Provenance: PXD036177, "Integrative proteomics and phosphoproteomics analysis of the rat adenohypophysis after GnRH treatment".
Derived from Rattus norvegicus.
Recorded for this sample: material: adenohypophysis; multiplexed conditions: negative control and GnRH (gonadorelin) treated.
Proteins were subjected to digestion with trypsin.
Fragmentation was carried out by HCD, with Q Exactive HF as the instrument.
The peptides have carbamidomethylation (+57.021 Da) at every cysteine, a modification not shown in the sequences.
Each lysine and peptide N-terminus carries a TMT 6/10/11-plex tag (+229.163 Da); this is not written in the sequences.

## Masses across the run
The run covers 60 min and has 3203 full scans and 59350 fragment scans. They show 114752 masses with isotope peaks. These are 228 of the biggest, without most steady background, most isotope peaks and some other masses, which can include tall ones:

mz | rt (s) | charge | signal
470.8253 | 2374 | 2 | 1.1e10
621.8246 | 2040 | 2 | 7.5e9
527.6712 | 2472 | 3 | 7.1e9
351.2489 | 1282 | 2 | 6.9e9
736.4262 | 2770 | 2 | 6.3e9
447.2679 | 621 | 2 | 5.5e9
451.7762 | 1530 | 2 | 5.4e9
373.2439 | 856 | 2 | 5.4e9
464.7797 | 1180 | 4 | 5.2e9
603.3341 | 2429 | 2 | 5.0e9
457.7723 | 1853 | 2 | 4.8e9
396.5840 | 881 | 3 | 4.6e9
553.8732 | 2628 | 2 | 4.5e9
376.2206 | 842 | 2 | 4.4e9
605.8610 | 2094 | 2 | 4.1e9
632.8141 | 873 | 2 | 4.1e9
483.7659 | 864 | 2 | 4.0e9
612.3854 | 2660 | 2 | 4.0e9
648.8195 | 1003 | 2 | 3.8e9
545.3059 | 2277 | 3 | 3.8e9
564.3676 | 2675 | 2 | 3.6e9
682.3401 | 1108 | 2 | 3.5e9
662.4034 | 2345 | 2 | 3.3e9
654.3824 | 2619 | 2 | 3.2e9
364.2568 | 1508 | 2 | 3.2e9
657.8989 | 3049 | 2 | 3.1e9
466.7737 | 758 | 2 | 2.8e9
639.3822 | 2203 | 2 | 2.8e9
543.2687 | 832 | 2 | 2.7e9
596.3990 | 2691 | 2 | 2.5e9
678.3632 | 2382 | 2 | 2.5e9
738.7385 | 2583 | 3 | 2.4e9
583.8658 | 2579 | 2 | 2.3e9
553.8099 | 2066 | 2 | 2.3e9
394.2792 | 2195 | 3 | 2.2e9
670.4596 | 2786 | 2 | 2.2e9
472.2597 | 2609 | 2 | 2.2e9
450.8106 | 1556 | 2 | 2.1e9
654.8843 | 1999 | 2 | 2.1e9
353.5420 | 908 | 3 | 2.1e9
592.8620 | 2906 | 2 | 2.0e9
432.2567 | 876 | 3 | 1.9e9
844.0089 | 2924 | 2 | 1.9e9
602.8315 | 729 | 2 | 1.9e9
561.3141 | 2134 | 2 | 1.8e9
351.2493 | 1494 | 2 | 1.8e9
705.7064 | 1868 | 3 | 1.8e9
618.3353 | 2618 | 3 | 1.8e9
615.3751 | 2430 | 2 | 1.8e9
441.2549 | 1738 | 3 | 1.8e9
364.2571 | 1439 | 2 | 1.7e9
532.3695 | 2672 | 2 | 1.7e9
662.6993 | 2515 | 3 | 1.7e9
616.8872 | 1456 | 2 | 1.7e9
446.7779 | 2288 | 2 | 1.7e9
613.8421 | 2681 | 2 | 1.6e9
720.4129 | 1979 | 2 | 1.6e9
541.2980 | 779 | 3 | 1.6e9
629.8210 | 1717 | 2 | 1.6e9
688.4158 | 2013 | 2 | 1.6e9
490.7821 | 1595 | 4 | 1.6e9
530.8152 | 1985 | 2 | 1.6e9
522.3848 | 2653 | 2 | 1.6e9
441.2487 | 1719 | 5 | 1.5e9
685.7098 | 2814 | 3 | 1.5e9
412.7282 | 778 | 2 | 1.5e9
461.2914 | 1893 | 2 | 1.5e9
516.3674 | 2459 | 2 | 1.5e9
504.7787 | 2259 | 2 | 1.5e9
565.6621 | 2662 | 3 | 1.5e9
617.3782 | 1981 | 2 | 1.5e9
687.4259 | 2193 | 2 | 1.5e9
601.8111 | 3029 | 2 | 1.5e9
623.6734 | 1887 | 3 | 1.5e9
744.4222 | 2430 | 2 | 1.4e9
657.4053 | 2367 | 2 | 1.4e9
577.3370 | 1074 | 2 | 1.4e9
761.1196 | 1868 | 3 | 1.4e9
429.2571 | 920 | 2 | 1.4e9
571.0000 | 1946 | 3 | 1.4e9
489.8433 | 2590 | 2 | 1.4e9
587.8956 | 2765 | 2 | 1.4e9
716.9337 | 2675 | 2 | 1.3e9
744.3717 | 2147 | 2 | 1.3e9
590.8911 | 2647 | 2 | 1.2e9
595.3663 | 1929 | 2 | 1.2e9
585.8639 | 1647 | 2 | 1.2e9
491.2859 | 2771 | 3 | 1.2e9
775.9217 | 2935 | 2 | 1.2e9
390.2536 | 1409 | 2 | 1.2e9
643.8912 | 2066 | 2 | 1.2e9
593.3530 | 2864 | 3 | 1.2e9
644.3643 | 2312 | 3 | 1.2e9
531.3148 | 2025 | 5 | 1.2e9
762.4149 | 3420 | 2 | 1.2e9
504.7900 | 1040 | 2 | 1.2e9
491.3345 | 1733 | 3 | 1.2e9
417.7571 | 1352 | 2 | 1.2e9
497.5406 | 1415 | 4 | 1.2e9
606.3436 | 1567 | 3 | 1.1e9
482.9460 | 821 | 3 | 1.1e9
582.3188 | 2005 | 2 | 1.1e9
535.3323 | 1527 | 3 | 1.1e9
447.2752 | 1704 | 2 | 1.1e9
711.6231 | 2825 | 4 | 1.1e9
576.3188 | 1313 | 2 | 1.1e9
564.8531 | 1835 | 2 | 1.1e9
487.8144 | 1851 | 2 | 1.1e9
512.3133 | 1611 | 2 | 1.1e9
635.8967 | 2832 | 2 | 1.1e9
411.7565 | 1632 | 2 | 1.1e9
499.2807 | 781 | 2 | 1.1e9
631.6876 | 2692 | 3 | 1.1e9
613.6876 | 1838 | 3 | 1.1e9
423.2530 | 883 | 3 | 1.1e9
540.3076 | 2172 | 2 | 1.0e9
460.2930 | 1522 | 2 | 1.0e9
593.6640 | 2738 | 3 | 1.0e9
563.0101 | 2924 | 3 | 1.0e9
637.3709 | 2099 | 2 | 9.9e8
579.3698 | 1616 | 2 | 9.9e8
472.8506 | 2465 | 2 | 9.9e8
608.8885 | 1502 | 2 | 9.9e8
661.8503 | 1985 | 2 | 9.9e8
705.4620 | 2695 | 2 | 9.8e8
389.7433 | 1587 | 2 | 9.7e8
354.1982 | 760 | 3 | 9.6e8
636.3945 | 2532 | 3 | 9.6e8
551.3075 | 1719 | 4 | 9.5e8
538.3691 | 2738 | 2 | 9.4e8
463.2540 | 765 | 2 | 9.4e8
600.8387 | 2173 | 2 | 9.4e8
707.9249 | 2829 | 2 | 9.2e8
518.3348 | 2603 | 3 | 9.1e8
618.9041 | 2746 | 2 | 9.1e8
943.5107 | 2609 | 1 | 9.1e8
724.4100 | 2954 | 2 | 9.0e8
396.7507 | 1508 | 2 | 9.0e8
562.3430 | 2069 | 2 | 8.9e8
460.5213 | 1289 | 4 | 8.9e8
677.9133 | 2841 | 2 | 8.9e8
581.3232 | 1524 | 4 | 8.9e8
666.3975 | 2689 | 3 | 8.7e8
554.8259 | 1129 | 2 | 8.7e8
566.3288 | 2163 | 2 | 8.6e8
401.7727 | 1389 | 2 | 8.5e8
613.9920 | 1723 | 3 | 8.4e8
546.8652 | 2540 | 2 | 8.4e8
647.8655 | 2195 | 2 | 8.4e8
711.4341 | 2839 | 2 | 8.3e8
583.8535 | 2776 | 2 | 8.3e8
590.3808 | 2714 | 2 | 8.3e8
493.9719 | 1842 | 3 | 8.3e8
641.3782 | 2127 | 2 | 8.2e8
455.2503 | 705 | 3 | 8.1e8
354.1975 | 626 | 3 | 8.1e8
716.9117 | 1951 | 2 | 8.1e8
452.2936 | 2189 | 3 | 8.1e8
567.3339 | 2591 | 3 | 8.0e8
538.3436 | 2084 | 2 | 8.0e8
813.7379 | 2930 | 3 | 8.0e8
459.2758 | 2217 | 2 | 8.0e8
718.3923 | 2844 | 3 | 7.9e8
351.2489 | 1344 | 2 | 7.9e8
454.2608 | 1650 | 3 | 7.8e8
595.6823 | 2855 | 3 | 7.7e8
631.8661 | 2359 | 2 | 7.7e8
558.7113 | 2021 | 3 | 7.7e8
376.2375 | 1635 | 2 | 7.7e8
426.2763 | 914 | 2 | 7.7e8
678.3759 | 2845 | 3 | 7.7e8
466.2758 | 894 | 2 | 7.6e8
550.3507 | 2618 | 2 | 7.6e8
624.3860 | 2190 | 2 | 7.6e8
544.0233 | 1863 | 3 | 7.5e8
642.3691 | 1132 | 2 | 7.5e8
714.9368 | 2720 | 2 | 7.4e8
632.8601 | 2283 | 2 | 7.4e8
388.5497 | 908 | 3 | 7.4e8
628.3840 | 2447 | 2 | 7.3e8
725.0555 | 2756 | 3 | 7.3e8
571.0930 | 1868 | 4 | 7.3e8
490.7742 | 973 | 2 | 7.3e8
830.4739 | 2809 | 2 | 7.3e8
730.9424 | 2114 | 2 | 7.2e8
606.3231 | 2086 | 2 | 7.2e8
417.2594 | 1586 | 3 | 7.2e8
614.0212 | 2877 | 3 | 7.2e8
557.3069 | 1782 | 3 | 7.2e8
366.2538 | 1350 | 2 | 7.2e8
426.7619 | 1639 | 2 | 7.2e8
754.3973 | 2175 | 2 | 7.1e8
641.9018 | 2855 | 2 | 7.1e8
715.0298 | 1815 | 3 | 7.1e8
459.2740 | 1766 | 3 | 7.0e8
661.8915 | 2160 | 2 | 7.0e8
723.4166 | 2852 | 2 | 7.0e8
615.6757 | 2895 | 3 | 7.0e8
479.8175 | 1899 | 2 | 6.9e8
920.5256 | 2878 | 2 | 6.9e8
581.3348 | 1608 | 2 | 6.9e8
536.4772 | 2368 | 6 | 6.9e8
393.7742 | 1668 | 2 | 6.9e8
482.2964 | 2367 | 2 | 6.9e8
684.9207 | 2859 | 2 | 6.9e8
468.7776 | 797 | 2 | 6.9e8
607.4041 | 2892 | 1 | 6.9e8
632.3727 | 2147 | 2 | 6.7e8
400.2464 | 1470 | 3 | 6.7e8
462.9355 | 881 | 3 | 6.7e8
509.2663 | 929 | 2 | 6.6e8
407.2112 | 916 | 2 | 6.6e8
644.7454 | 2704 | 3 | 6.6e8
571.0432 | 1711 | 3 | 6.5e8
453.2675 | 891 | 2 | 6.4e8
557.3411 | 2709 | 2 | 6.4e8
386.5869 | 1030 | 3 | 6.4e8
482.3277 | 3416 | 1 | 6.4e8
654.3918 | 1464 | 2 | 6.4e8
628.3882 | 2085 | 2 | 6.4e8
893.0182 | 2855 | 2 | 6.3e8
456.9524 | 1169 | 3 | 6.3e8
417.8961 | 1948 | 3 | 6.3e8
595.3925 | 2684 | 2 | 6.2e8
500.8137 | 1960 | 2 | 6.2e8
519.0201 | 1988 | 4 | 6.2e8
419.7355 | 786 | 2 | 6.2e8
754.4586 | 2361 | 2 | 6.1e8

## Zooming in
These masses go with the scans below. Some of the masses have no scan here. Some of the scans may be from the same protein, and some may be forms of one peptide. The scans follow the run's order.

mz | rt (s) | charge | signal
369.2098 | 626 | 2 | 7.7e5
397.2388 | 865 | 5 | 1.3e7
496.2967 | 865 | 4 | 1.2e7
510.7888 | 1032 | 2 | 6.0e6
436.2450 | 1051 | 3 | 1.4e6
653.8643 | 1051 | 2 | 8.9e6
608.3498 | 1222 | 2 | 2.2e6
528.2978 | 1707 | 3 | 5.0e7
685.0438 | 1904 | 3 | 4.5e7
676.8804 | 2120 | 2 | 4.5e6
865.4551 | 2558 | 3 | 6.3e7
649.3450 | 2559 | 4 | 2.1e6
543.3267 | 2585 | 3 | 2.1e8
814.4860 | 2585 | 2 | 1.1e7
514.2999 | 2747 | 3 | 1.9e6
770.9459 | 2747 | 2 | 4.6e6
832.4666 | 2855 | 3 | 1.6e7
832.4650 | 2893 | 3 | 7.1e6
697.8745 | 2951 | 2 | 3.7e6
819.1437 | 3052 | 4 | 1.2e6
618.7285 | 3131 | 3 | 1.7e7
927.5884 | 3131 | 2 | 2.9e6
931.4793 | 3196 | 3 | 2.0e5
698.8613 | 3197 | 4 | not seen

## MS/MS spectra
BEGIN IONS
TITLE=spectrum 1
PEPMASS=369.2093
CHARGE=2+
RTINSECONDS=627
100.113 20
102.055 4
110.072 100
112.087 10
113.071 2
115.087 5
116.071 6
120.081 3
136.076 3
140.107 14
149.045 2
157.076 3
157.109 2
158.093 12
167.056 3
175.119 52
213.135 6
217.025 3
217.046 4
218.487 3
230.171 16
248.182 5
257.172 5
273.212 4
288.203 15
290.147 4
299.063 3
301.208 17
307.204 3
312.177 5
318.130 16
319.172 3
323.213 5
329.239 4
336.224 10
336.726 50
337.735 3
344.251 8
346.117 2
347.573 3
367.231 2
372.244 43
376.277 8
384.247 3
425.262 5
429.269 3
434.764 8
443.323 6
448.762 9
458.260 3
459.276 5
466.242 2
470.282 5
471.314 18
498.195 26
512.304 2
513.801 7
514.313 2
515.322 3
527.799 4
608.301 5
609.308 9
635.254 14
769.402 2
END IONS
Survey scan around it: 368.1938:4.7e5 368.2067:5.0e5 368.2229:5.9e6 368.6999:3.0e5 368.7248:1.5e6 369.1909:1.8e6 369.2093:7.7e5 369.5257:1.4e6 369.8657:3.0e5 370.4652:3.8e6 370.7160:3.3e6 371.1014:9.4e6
Sequences that fit: unknown

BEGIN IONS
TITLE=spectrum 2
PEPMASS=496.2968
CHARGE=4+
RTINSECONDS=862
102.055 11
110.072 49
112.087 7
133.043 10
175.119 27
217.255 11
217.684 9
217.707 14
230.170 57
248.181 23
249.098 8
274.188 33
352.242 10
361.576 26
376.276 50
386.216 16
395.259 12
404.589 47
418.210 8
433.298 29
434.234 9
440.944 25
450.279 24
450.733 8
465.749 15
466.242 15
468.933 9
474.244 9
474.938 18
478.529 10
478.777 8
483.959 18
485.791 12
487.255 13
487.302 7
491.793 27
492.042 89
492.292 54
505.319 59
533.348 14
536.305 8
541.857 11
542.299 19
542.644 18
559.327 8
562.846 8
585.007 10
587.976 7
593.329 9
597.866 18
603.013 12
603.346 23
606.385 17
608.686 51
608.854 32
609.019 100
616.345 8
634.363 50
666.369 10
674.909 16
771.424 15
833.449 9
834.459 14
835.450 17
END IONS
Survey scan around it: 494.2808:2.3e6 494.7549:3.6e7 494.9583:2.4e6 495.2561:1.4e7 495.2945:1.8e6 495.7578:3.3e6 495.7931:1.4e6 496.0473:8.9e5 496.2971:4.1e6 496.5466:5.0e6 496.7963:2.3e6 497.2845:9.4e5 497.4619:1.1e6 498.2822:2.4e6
Sequences that fit:
#1 RLPKEEHEEK 98%
From: SEC24 homolog D, COPII coat complex component (ENSRNOG00000070921, A0A8I6AII2)
Labelled peaks:
- 376.28: y(1)
- 505.32: y(2)
- 634.36: y(3)
- 771.42: y(4)
- 386.22: y(4)++
- 450.73: y(5)++
- 541.86: b(5)++
- 361.58: b(5)+++
- 606.39: b(6)++
- 404.59: b(6)+++
- 674.91: b(7)++
- 450.28: b(7)+++
- 536.31: b(9)+++
- 487.30: y(2)-H2O
- 616.35: y(3)-H2O
- 533.35: b(5)-NH3++
- 597.87: b(6)-NH3++
- 491.79: parent-H2O++++
- 492.04: parent-NH3++++
- 102.06: Imm-E
- 110.07: Imm-H
- 112.09: Imm-R-NH3
- 230.17: whole tag
- 492.29: parent-NH3++++ iso1

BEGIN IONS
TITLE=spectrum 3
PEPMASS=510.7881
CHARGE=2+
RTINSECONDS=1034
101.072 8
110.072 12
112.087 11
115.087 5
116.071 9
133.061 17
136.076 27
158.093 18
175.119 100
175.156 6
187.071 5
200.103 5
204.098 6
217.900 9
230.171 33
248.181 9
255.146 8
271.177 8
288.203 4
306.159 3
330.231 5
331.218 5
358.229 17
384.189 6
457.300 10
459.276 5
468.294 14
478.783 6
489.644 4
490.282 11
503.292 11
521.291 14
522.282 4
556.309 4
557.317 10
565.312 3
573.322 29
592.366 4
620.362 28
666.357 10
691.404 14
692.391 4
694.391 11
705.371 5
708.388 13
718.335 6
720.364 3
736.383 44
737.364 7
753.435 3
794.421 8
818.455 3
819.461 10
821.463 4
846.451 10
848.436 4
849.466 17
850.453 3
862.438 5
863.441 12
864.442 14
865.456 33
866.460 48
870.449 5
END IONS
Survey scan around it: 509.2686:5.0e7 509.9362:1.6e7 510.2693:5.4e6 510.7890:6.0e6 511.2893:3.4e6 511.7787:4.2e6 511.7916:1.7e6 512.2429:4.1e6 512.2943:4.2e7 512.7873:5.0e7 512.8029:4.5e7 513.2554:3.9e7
Sequences that fit:
#1 AGVYPER 60%
From: Dynamin-1 (Dnm1, P21575), if the peptide is right
Labelled peaks:
- 175.12: y(1)
- 720.36: y(6)
- 358.23: b(2)
- 457.30: b(3)
- 620.36: b(4)
- 846.45: b(6)
- 158.09: y(1)-NH3
- 384.19: y(3)-NH3
- 330.23: a(2)
- 592.37: a(4)
- 112.09: Imm-R-NH3
- 136.08: Imm-Y
- 230.17: whole tag

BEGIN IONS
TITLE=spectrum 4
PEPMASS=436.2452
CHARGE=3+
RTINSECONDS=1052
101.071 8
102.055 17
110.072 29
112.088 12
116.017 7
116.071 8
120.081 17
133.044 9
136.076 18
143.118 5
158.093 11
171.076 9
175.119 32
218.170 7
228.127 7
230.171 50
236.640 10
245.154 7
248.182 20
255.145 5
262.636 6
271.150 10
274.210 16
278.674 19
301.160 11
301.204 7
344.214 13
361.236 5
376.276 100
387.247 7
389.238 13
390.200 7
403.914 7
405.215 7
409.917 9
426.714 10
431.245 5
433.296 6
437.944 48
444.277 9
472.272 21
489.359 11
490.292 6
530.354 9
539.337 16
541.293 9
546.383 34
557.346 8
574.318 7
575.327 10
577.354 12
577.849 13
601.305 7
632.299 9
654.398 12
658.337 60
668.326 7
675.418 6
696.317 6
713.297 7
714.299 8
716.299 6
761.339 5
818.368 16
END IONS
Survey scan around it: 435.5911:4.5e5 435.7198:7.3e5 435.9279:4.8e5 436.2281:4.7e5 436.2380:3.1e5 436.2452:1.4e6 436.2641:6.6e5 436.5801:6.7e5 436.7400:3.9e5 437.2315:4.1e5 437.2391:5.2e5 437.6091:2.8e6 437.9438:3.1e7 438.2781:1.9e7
Sequences that fit:
#1 NQCEGIK 99%
From: Exportin-1 (Xpo1, Q80U96)
Labelled peaks:
- 376.28: y(1)
- 489.36: y(2)
- 546.38: y(3)
- 675.42: y(4)
- 344.21: b(1)
- 472.27: b(2)
- 632.30: b(3)
- 761.34: b(4)
- 818.37: b(5)
- 444.28: a(2)
- 101.07: Imm-Q
- 102.06: Imm-E
- 133.04: Imm-C(cam)
- 230.17: whole tag

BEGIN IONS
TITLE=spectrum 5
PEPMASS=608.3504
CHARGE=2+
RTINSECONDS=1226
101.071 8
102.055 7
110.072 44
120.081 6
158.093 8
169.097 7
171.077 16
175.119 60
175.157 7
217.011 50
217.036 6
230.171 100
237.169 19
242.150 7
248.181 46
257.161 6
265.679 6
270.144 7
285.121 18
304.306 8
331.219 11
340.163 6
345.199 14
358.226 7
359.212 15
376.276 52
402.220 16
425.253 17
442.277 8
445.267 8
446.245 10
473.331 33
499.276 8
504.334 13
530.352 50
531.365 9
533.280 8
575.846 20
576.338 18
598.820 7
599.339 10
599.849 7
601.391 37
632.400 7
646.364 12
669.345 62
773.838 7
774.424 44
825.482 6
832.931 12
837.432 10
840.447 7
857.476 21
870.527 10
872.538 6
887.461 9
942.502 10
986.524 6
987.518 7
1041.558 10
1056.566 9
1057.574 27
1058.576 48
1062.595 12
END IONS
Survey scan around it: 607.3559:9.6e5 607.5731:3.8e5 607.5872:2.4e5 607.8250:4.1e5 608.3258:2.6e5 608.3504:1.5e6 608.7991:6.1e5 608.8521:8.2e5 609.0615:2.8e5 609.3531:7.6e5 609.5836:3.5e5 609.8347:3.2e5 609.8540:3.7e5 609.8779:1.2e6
Sequences that fit:
#1 ESSLQPAVR 99%
From: Alpha-1,3-mannosyl-glycoprotein 4-beta-N-acetylglucosaminyltransferase B (Mgat4b, B2GV39)
Labelled peaks:
- 175.12: y(1)
- 442.28: y(4)
- 857.48: y(8)
- 359.21: b(1)
- 446.25: b(2)
- 533.28: b(3)
- 646.36: b(4)
- 774.42: b(5)
- 942.50: b(7)
- 1041.56: b(8)
- 158.09: y(1)-NH3
- 257.16: y(2)-NH3
- 425.25: y(4)-NH3
- 840.45: y(8)-NH3
- 331.22: a(1)
- 599.34: parent-H2O++
- 101.07: Imm-Q
- 102.06: Imm-E
- 230.17: whole tag

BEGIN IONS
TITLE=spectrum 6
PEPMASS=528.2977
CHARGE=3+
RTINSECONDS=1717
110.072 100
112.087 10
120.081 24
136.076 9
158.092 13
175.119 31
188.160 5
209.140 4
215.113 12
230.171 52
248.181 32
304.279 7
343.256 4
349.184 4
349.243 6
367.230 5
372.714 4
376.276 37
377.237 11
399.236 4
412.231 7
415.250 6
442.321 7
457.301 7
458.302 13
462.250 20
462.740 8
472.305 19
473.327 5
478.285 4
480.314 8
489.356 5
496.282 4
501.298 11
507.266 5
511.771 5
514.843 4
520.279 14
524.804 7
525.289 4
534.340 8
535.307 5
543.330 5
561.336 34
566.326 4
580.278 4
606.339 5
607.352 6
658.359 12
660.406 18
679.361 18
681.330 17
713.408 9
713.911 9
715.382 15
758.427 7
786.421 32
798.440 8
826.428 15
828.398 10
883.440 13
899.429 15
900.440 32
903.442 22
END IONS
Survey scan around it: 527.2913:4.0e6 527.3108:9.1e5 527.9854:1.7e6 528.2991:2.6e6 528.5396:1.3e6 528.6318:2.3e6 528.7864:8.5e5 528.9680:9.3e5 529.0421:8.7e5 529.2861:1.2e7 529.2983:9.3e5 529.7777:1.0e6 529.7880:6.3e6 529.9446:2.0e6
Sequences that fit:
#1 LAEDGAHVVISSR 99%
From: Dehydrogenase/reductase SDR family member 4 (Dhrs4, Q8VID1)
Labelled peaks:
- 175.12: y(1)
- 349.18: y(3)
- 561.34: y(5)
- 660.41: y(6)
- 399.24: y(7)++
- 343.26: b(1)
- 543.33: b(3)
- 658.36: b(4)
- 715.38: b(5)
- 786.42: b(6)
- 462.25: b(7)++
- 511.77: b(8)++
- 158.09: y(1)-NH3
- 758.43: a(6)
- 110.07: Imm-H
- 112.09: Imm-R-NH3
- 230.17: whole tag

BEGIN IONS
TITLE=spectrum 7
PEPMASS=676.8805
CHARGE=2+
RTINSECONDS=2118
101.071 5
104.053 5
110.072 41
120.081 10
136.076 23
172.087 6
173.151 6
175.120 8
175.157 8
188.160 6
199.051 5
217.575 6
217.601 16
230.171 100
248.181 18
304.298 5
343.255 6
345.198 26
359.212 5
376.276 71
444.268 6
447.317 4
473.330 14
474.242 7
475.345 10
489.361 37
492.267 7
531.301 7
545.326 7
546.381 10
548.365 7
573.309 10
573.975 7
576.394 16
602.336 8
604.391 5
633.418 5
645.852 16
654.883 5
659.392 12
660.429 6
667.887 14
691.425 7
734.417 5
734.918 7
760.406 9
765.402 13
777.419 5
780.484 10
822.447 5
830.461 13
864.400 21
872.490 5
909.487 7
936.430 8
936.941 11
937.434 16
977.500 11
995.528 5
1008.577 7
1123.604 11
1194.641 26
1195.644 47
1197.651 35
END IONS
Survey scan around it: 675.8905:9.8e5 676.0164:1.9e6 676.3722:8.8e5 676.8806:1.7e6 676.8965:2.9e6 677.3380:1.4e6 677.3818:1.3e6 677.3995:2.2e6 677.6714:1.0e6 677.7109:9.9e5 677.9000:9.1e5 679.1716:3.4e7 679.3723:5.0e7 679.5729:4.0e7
Sequences that fit:
#1 DVSMSDLK 99%
From: Exocyst complex component (Exoc6b, A0ABK0M2U2)
Labelled peaks:
- 376.28: y(1)
- 489.36: y(2)
- 604.39: y(3)
- 691.43: y(4)
- 822.45: y(5)
- 909.49: y(6)
- 1008.58: y(7)
- 345.20: b(1)
- 444.27: b(2)
- 531.30: b(3)
- 864.40: b(6)
- 977.50: b(7)
- 104.05: Imm-M
- 230.17: whole tag

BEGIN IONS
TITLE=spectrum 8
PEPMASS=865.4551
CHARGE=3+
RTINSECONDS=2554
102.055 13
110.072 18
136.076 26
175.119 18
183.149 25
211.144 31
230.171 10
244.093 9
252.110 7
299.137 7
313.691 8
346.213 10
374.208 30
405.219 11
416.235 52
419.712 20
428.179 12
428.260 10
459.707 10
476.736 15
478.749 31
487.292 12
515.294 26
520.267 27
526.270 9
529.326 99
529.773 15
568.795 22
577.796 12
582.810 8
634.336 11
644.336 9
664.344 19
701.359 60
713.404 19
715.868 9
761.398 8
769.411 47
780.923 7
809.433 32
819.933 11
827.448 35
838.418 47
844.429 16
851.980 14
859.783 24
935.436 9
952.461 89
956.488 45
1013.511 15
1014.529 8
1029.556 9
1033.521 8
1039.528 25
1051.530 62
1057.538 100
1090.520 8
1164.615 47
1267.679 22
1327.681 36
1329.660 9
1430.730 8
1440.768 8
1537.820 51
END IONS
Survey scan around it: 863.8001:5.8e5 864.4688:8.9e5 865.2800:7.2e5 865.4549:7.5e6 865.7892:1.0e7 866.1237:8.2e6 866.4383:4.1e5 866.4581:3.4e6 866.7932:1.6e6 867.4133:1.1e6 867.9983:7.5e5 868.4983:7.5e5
Sequences that fit:
#1 ADIPSNETPLYLVNHGESGPVR 99%
From: SEC24 homolog D, COPII coat complex component (ENSRNOG00000070921, A0A8I6AII2)
Labelled peaks:
- 175.12: y(1)
- 428.26: y(4)
- 515.29: y(5)
- 644.34: y(6)
- 701.36: y(7)
- 838.42: y(8)
- 419.71: y(8)++
- 952.46: y(9)
- 476.74: y(9)++
- 1051.53: y(10)
- 526.27: y(10)++
- 1164.62: y(11)
- 582.81: y(11)++
- 1327.68: y(12)
- 664.34: y(12)++
- 1440.77: y(13)
- 1537.82: y(14)
- 769.41: y(14)++
- 819.93: y(15)++
- 1033.52: y(19)++
- 416.24: b(2)
- 713.40: b(5)
- 827.45: b(6)
- 956.49: b(7)
- 1057.54: b(8)
- 1267.68: b(10)
- 1430.73: b(11)
- 935.44: y(9)-NH3
- 809.43: b(6)-H2O
- 1039.53: b(8)-H2O
- 859.78: parent-NH3+++
- 183.15: internal IP-CO
- 211.14: internal IP
- 244.09: internal NE
- 252.11: internal NH
- 299.14: internal PSN
- 374.21: internal PLY
- 428.18: internal PSNE
- 487.29: internal PLYL
- 102.06: Imm-E
- 110.07: Imm-H
- 136.08: Imm-Y
- 230.17: whole tag

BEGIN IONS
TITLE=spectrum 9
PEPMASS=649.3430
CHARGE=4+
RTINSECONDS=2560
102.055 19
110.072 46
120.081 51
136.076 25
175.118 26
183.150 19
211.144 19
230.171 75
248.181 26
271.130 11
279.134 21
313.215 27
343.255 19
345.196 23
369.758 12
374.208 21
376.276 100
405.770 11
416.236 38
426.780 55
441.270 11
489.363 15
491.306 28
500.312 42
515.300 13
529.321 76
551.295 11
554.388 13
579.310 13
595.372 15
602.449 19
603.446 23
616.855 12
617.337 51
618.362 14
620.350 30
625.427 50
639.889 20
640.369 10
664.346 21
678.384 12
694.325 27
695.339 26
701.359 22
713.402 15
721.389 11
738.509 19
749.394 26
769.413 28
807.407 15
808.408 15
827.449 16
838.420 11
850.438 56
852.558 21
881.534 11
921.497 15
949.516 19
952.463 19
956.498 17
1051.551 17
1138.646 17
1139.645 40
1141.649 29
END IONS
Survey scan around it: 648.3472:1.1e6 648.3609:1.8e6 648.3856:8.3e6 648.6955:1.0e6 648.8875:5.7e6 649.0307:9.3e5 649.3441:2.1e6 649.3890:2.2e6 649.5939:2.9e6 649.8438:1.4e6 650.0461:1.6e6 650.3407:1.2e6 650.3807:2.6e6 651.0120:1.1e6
Same neutral mass as scan 8, in a different charge state and at about the same time. Shared peaks include scan 8's b(7), y(1), y(5), y(7), y(8), y(9), y(12)++ and y(14)++.
Sequences that fit:
#1 ADIPSNETPLYLVNHGESGPVR 99%
From: SEC24 homolog D, COPII coat complex component (ENSRNOG00000070921, A0A8I6AII2)
Labelled peaks:
- 175.12: y(1)
- 515.30: y(5)
- 701.36: y(7)
- 838.42: y(8)
- 952.46: y(9)
- 664.35: y(12)++
- 769.41: y(14)++
- 416.24: b(2)
- 529.32: b(3)
- 713.40: b(5)
- 827.45: b(6)
- 956.50: b(7)
- 374.21: internal PLY
- 102.06: Imm-E
- 110.07: Imm-H
- 136.08: Imm-Y
- 230.17: whole tag

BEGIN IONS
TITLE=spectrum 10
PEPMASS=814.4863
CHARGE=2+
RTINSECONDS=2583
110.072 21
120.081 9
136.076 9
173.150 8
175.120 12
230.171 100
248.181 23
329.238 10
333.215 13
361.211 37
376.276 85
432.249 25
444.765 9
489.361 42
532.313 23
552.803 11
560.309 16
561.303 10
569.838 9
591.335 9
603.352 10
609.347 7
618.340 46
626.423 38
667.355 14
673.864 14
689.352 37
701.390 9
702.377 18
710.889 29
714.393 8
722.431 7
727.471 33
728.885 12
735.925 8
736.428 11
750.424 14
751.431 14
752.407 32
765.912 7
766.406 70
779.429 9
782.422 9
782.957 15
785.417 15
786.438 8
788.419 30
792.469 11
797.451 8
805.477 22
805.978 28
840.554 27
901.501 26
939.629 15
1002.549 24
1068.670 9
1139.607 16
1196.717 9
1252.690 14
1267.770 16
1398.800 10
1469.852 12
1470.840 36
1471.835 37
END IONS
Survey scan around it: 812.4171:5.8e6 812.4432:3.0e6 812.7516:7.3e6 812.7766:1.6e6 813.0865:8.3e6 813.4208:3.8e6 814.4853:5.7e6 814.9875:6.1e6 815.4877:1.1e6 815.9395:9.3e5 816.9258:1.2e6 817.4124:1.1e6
Sequences that fit:
#1 MAQEVLTHLK 99%
From: Exportin-1 (Xpo1, Q80U96)
Labelled peaks:
- 376.28: y(1)
- 489.36: y(2)
- 626.42: y(3)
- 727.47: y(4)
- 840.55: y(5)
- 939.63: y(6)
- 1068.67: y(7)
- 1196.72: y(8)
- 1267.77: y(9)
- 361.21: b(1)
- 432.25: b(2)
- 560.31: b(3)
- 689.35: b(4)
- 788.42: b(5)
- 901.50: b(6)
- 1002.55: b(7)
- 1139.61: b(8)
- 1252.69: b(9)
- 561.30: b(8)-H2O++
- 618.34: b(9)-NH3++
- 333.22: a(1)
- 532.31: a(3)
- 805.48: parent-H2O++
- 805.98: parent-NH3++
- 110.07: Imm-H
- 230.17: whole tag

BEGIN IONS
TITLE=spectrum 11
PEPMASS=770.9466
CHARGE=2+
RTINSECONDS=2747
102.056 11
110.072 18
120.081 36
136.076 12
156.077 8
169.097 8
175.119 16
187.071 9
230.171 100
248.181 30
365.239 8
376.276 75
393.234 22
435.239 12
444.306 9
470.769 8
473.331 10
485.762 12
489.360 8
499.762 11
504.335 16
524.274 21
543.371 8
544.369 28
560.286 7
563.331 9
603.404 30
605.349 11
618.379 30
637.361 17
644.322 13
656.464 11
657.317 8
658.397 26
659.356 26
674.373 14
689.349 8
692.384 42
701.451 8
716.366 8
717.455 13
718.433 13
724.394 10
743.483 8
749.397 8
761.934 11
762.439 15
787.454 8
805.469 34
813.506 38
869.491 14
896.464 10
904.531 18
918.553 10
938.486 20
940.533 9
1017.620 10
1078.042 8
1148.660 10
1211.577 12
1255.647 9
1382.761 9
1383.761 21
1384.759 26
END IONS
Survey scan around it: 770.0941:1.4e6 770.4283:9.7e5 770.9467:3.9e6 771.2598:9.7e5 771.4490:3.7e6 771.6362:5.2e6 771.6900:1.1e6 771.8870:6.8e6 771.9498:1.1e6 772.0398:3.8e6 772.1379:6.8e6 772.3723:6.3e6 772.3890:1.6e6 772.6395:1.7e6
Sequences that fit:
#1 YMLSVDNLK 99%
From: Dynamin-1 (Dnm1, P21575)
Labelled peaks:
- 376.28: y(1)
- 489.36: y(2)
- 603.40: y(3)
- 718.43: y(4)
- 904.53: y(6)
- 1017.62: y(7)
- 1148.66: y(8)
- 393.23: b(1)
- 524.27: b(2)
- 637.36: b(3)
- 724.39: b(4)
- 938.49: b(6)
- 365.24: a(1)
- 761.93: parent-H2O++
- 762.44: parent-NH3++
- 136.08: Imm-Y
- 230.17: whole tag
Another precursor seems to contribute: FVESILSNNTTDDHCQEFVNQK/4 at m/z 771.64, with y(2) 504.34, b(3) 605.35, y(3) 618.38, b(4) 692.38, b(5) 805.47, b(6) 918.55

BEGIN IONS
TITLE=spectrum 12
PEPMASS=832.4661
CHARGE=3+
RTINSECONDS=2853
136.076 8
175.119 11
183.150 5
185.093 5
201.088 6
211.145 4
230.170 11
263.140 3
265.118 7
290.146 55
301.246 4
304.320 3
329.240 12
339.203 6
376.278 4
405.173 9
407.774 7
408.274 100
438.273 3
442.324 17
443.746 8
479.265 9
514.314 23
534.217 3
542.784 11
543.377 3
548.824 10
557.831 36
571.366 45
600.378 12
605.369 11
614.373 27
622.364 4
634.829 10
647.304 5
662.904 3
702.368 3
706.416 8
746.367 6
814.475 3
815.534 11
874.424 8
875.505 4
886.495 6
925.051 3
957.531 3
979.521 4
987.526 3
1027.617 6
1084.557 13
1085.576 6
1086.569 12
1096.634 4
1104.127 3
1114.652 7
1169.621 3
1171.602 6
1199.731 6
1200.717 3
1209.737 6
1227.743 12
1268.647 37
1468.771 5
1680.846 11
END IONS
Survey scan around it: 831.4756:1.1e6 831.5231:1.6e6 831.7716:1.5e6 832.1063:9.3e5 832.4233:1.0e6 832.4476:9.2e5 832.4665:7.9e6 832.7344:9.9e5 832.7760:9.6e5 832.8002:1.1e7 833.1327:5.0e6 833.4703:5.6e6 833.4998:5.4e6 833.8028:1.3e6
Sequences that fit:
#1 KLDPDSIPSPIQVIEN(deam)DR 99%
From: SEC24 homolog D, COPII coat complex component (ENSRNOG00000070921, A0A8I6AII2)
Labelled peaks:
- 175.12: y(1)
- 290.15: y(2)
- 405.17: y(3)
- 534.22: y(4)
- 647.30: y(5)
- 746.37: y(6)
- 874.42: y(7)
- 987.53: y(8)
- 1084.56: y(9)
- 542.78: y(9)++
- 1171.60: y(10)
- 1268.65: y(11)
- 634.83: y(11)++
- 1468.77: y(13)
- 1680.85: y(15)
- 815.53: b(3)
- 408.27: b(3)++
- 1027.62: b(5)
- 514.31: b(5)++
- 1114.65: b(6)
- 557.83: b(6)++
- 1227.74: b(7)
- 614.37: b(7)++
- 662.90: b(8)++
- 706.42: b(9)++
- 875.51: b(12)++
- 925.05: b(13)++
- 1096.63: b(6)-H2O
- 548.82: b(6)-H2O++
- 1209.74: b(7)-H2O
- 605.37: b(7)-H2O++
- 183.15: internal IP-CO
- 185.09: internal PS
- 211.15: internal IP
- 339.20: internal PIQ
- 438.27: internal PIQV
- 230.17: whole tag

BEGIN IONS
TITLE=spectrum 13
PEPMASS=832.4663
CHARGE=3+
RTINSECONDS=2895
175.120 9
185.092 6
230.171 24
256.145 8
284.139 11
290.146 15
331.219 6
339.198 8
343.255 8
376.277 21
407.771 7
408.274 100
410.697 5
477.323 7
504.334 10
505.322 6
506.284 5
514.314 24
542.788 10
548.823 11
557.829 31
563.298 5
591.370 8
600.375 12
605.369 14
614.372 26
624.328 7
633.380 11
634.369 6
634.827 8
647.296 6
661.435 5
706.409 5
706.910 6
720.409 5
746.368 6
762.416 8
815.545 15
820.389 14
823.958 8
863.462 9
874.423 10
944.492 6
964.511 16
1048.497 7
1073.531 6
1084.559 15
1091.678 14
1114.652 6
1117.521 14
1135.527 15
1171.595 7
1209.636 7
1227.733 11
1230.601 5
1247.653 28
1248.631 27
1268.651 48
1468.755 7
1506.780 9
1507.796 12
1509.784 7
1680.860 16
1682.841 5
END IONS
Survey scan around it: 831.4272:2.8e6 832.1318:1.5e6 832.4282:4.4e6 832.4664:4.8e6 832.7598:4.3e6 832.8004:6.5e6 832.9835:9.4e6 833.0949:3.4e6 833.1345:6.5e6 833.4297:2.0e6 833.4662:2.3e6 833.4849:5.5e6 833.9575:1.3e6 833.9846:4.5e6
The same precursor as scan 12. The peaks in common include scan 12's y(7), y(9), y(9)++, y(10), y(11), y(11)++, y(13) and y(15).
Sequences that fit:
#1 KLDPDSIPSPIQVIEN(deam)DR 95%
From: SEC24 homolog D, COPII coat complex component (ENSRNOG00000070921, A0A8I6AII2)
Labelled peaks:
- 175.12: y(1)
- 290.15: y(2)
- 647.30: y(5)
- 746.37: y(6)
- 874.42: y(7)
- 1084.56: y(9)
- 542.79: y(9)++
- 1171.60: y(10)
- 1268.65: y(11)
- 634.83: y(11)++
- 1468.76: y(13)
- 1680.86: y(15)
- 815.55: b(3)
- 408.27: b(3)++
- 514.31: b(5)++
- 1114.65: b(6)
- 557.83: b(6)++
- 1227.73: b(7)
- 614.37: b(7)++
- 706.41: b(9)++
- 548.82: b(6)-H2O++
- 605.37: b(7)-H2O++
- 185.09: internal PS
- 230.17: whole tag
- 706.91: b(9)++ iso1

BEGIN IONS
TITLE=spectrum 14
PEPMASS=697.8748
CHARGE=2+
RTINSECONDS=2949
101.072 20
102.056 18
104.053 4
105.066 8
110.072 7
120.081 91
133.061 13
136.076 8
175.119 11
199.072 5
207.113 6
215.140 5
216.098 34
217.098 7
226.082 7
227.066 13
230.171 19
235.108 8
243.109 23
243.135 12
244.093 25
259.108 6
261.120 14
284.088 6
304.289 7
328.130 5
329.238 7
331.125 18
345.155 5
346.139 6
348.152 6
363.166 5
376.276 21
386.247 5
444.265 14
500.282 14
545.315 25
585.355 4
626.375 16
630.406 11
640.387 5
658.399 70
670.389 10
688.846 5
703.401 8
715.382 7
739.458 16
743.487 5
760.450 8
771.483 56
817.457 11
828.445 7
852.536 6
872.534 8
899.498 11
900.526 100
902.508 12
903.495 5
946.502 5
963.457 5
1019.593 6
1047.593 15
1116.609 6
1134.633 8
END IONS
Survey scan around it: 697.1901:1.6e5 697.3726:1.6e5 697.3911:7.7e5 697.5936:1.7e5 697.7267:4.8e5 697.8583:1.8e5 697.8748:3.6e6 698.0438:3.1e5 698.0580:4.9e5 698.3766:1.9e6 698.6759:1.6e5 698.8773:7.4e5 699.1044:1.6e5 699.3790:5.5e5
Sequences that fit:
#1 VDTILEFSQN 99%
From: Exportin-1 (Xpo1, Q80U96)
Labelled peaks:
- 133.06: y(1)
- 261.12: y(2)
- 348.15: y(3)
- 329.24: b(1)
- 444.27: b(2)
- 545.32: b(3)
- 658.40: b(4)
- 771.48: b(5)
- 900.53: b(6)
- 1047.59: b(7)
- 1134.63: b(8)
- 243.11: y(2)-H2O
- 244.09: y(2)-NH3
- 331.13: y(3)-NH3
- 640.39: b(4)-H2O
- 1116.61: b(8)-H2O
- 630.41: a(4)
- 743.49: a(5)
- 872.53: a(6)
- 1019.59: a(7)
- 207.11: internal FS-CO
- 215.14: internal TI
- 216.10: internal SQ
- 217.10: internal FS-H2O
- 235.11: internal FS
- 243.14: internal LE
- 345.16: internal FSQ-H2O
- 363.17: internal FSQ
- 101.07: Imm-Q
- 102.06: Imm-E
- 120.08: Imm-F
- 230.17: whole tag

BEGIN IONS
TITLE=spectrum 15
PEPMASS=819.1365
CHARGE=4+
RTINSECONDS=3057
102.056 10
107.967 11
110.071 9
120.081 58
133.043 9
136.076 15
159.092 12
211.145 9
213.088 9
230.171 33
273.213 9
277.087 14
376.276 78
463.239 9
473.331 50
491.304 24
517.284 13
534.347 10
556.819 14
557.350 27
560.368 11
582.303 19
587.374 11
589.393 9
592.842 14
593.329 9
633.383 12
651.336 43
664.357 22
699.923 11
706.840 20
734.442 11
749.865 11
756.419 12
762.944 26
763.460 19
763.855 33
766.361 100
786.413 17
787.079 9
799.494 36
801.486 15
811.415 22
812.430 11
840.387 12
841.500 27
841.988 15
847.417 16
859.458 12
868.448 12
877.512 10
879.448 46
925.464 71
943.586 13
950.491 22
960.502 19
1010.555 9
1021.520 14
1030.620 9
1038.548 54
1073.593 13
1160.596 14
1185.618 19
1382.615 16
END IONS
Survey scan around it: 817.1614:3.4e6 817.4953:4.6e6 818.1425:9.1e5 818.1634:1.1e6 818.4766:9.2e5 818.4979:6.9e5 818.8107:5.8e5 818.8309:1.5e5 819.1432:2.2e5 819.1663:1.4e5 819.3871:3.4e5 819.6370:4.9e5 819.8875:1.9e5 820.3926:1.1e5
Sequences that fit:
#1 ATDFFGGIFM(ox)NNTTDVEM(ox)AAIDCDK 99%
From: SEC24 homolog D, COPII coat complex component (ENSRNOG00000070921, A0A8I6AII2)
Labelled peaks:
- 376.28: y(1)
- 491.30: y(2)
- 651.34: y(3)
- 766.36: y(4)
- 879.45: y(5)
- 950.49: y(6)
- 1021.52: y(7)
- 517.28: b(3)
- 664.36: b(4)
- 811.42: b(5)
- 868.45: b(6)
- 925.46: b(7)
- 1038.55: b(8)
- 1185.62: b(9)
- 273.21: a(1)
- 1010.56: a(8)
- 277.09: internal EM(ox)
- 102.06: Imm-E
- 120.08: Imm-F
- 133.04: Imm-C(cam)
- 230.17: whole tag

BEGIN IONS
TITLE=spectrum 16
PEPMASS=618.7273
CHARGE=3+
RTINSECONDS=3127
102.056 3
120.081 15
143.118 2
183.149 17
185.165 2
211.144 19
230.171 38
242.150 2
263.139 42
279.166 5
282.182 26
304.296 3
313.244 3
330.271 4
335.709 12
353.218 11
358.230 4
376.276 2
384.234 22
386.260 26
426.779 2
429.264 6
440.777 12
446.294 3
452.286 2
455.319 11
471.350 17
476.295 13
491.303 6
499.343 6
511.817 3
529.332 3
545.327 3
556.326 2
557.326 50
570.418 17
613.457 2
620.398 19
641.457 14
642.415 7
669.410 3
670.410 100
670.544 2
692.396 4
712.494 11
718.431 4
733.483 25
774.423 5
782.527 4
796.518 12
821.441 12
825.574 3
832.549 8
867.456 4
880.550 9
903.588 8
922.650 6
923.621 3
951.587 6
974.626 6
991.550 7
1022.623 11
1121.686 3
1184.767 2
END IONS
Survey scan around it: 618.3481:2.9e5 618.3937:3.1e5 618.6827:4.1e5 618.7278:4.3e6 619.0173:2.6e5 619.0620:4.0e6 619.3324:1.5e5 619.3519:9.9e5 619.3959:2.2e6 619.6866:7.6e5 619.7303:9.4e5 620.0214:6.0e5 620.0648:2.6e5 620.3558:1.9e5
Sequences that fit:
#1 QAQIPLAAVIKPF 99%
From: SEC24 homolog D, COPII coat complex component (ENSRNOG00000070921, A0A8I6AII2)
Labelled peaks:
- 263.14: y(2)
- 620.40: y(3)
- 733.48: y(4)
- 832.55: y(5)
- 903.59: y(6)
- 974.63: y(7)
- 1184.77: y(9)
- 358.23: b(1)
- 429.26: b(2)
- 557.33: b(3)
- 670.41: b(4)
- 880.55: b(6)
- 951.59: b(7)
- 1022.62: b(8)
- 1121.69: b(9)
- 796.52: b(11)++
- 529.33: a(3)
- 642.42: a(4)
- 183.15: internal IP-CO
- 211.14: internal IP
- 242.15: internal QI
- 282.18: internal PLA
- 353.22: internal PLAA
- 452.29: internal QIPL
- 455.32: internal KP
- 471.35: internal IK
- 570.42: internal VIK
- 641.46: internal AVIK
- 120.08: Imm-F
- 230.17: whole tag

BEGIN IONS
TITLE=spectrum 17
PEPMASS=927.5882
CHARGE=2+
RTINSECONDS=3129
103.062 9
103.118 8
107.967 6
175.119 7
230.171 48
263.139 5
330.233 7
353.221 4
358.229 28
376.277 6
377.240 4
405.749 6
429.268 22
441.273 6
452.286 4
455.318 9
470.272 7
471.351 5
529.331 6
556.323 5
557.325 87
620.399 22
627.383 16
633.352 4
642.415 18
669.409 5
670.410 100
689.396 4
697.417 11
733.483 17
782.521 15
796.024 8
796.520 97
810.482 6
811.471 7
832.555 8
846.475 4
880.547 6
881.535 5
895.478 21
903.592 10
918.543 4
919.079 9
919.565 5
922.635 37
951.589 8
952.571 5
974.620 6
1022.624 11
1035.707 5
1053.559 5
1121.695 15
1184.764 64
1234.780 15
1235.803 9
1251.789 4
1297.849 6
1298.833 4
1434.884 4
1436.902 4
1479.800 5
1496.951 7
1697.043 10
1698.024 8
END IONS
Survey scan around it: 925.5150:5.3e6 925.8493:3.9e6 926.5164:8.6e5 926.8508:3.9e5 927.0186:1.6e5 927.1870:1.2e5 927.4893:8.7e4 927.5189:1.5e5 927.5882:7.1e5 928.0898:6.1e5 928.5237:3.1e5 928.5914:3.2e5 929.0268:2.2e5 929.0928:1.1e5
The same neutral mass as scan 16, in a different charge state and at about the same time. The peaks in common include that scan's b(11)++, y(2), y(3), y(4), y(5), y(6), y(7) and y(9).
Sequences that fit:
#1 QAQIPLAAVIKPF 99%
From: SEC24 homolog D, COPII coat complex component (ENSRNOG00000070921, A0A8I6AII2)
Labelled peaks:
- 263.14: y(2)
- 620.40: y(3)
- 733.48: y(4)
- 832.56: y(5)
- 903.59: y(6)
- 974.62: y(7)
- 1184.76: y(9)
- 1297.85: y(10)
- 1496.95: y(12)
- 358.23: b(1)
- 429.27: b(2)
- 557.33: b(3)
- 670.41: b(4)
- 880.55: b(6)
- 951.59: b(7)
- 1022.62: b(8)
- 1121.70: b(9)
- 1234.78: b(10)
- 796.52: b(11)++
- 330.23: a(1)
- 529.33: a(3)
- 642.42: a(4)
- 919.08: parent-NH3++
- 353.22: internal PLAA
- 452.29: internal QIPL
- 455.32: internal KP
- 471.35: internal IK
- 230.17: whole tag

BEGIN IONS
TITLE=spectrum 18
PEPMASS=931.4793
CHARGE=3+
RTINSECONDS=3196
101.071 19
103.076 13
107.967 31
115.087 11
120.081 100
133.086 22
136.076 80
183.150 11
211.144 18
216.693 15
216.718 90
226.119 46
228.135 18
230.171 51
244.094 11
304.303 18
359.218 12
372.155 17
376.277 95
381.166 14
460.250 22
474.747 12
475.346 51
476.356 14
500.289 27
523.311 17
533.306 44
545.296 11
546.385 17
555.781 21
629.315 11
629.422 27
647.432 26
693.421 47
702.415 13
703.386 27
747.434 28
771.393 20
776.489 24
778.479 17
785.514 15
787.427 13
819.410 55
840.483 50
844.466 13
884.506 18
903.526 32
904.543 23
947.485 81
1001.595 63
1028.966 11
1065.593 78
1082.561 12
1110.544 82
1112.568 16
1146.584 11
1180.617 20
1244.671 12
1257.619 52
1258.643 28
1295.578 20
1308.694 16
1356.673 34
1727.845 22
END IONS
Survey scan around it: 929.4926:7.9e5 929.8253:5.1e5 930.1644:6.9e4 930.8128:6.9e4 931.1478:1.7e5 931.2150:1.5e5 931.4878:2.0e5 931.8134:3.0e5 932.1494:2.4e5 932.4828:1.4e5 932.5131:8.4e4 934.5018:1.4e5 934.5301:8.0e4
Sequences that fit:
#1 EWTGPFYFVQGADPQFGLM(ox)K 99%
From: Serine/threonine-protein phosphatase CPPED1 (Cpped1, Q66H71)
Labelled peaks:
- 376.28: y(1)
- 523.31: y(2)
- 693.42: y(4)
- 840.48: y(5)
- 1065.59: y(7)
- 533.31: y(7)++
- 1180.62: y(8)
- 1308.69: y(10)
- 359.22: b(1)
- 545.30: b(2)
- 947.49: b(6)
- 1110.54: b(7)
- 1257.62: b(8)
- 1356.67: b(9)
- 1727.85: b(13)
- 629.42: y(4)-CH4SO
- 776.49: y(5)-CH4SO
- 904.54: y(6)-CH4SO
- 1001.60: y(7)-CH4SO
- 226.12: internal PQ
- 228.14: internal VQ
- 244.09: internal GAD
- 372.16: internal QGAD
- 101.07: Imm-Q
- 120.08: Imm-F
- 136.08: Imm-Y
- 230.17: whole tag

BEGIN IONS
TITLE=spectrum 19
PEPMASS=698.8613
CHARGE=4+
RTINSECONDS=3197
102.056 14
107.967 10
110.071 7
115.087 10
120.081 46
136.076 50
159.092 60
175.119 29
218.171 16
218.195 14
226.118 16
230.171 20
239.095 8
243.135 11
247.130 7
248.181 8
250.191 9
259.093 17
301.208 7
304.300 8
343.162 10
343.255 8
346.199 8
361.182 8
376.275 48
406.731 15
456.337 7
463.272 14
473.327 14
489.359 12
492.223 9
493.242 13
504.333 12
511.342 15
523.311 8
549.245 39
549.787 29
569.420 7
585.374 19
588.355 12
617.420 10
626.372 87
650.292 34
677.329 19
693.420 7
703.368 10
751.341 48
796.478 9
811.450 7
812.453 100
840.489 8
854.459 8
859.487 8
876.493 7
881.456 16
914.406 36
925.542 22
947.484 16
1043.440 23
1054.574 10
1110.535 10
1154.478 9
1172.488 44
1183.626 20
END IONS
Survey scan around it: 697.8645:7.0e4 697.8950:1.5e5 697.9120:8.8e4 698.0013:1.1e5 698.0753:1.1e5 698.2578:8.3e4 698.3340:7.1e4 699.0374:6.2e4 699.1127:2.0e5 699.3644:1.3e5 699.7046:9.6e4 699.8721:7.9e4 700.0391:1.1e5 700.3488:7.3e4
Same neutral mass as scan 18, in a different charge state and at about the same time. Recurring here: that scan's b(6), b(7), y(1), y(2), y(4) and y(5).
Sequences that fit:
#1 EWTGPFYFVQGADPQFGLM(ox)K 90%
From: Serine/threonine-protein phosphatase CPPED1 (Cpped1, Q66H71)
Labelled peaks:
- 376.28: y(1)
- 523.31: y(2)
- 693.42: y(4)
- 840.49: y(5)
- 703.37: b(4)
- 947.48: b(6)
- 1110.54: b(7)
- 102.06: Imm-E
- 120.08: Imm-F
- 136.08: Imm-Y
- 159.09: Imm-W
- 230.17: whole tag
Another precursor seems to contribute: APIDWIEEYTTGMADR/3 at m/z 699.68, with y(1) 175.12, y(3) 361.18, y(4) 492.22, b(3) 511.34, y(5) 549.25, b(4) 626.37, y(6) 650.29, y(7) 751.34, b(5) 812.45, y(8) 914.41, b(6) 925.54, b(7) 1054.57, y(10) 1172.49, b(8) 1183.63

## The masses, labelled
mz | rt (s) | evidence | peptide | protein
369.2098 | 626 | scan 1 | unknown | -
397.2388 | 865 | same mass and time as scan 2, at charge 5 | RLPKEEHEEK | SEC24 homolog D, COPII coat complex component (A0A8I6AII2)
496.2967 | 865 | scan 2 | RLPKEEHEEK | SEC24 homolog D, COPII coat complex component (A0A8I6AII2)
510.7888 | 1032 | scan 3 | AGVYPER (uncertain) | Dnm1, if the peptide is right
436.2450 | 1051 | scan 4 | NQCEGIK | Xpo1
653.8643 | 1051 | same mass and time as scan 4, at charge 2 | NQCEGIK | Xpo1
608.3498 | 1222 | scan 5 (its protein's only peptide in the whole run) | ESSLQPAVR | Mgat4b (rests on one peptide)
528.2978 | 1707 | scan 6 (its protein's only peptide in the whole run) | LAEDGAHVVISSR | Dhrs4 (rests on one peptide)
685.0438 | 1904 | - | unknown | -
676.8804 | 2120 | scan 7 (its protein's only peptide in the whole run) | DVSMSDLK | Exoc6b (rests on one peptide)
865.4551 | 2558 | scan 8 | ADIPSNETPLYLVNHGESGPVR | SEC24 homolog D, COPII coat complex component (A0A8I6AII2)
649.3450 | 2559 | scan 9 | ADIPSNETPLYLVNHGESGPVR | SEC24 homolog D, COPII coat complex component (A0A8I6AII2)
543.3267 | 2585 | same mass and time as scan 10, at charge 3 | MAQEVLTHLK | Xpo1
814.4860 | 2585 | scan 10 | MAQEVLTHLK | Xpo1
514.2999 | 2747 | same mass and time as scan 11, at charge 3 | YMLSVDNLK | Dnm1
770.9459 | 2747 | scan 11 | YMLSVDNLK | Dnm1
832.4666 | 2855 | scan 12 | KLDPDSIPSPIQVIEN(deam)DR | SEC24 homolog D, COPII coat complex component (A0A8I6AII2)
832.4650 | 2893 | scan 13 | KLDPDSIPSPIQVIEN(deam)DR | SEC24 homolog D, COPII coat complex component (A0A8I6AII2)
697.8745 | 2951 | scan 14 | VDTILEFSQN | Xpo1
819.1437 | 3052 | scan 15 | ATDFFGGIFM(ox)NNTTDVEM(ox)AAIDCDK | SEC24 homolog D, COPII coat complex component (A0A8I6AII2)
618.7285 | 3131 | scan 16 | QAQIPLAAVIKPF | SEC24 homolog D, COPII coat complex component (A0A8I6AII2)
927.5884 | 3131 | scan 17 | QAQIPLAAVIKPF | SEC24 homolog D, COPII coat complex component (A0A8I6AII2)
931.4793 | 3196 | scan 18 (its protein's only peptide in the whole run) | EWTGPFYFVQGADPQFGLM(ox)K | Cpped1 (rests on one peptide)
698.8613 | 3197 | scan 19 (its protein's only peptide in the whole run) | EWTGPFYFVQGADPQFGLM(ox)K | Cpped1 (rests on one peptide)

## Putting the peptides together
- Scans 2, 8, 9, 12, 13, 15, 16 and 17: 5 peptides of SEC24 homolog D, COPII coat complex component (ENSRNOG00000070921, A0A8I6AII2). These scans cover residues 278-295, 348-382, 491-500 and 721-745 of its 1052 residues.
- Scans 4, 10 and 14: 3 peptides of Exportin-1 (Xpo1, Q80U96). These scans cover residues 45-54, 63-72 and 97-103 of its 1071 residues.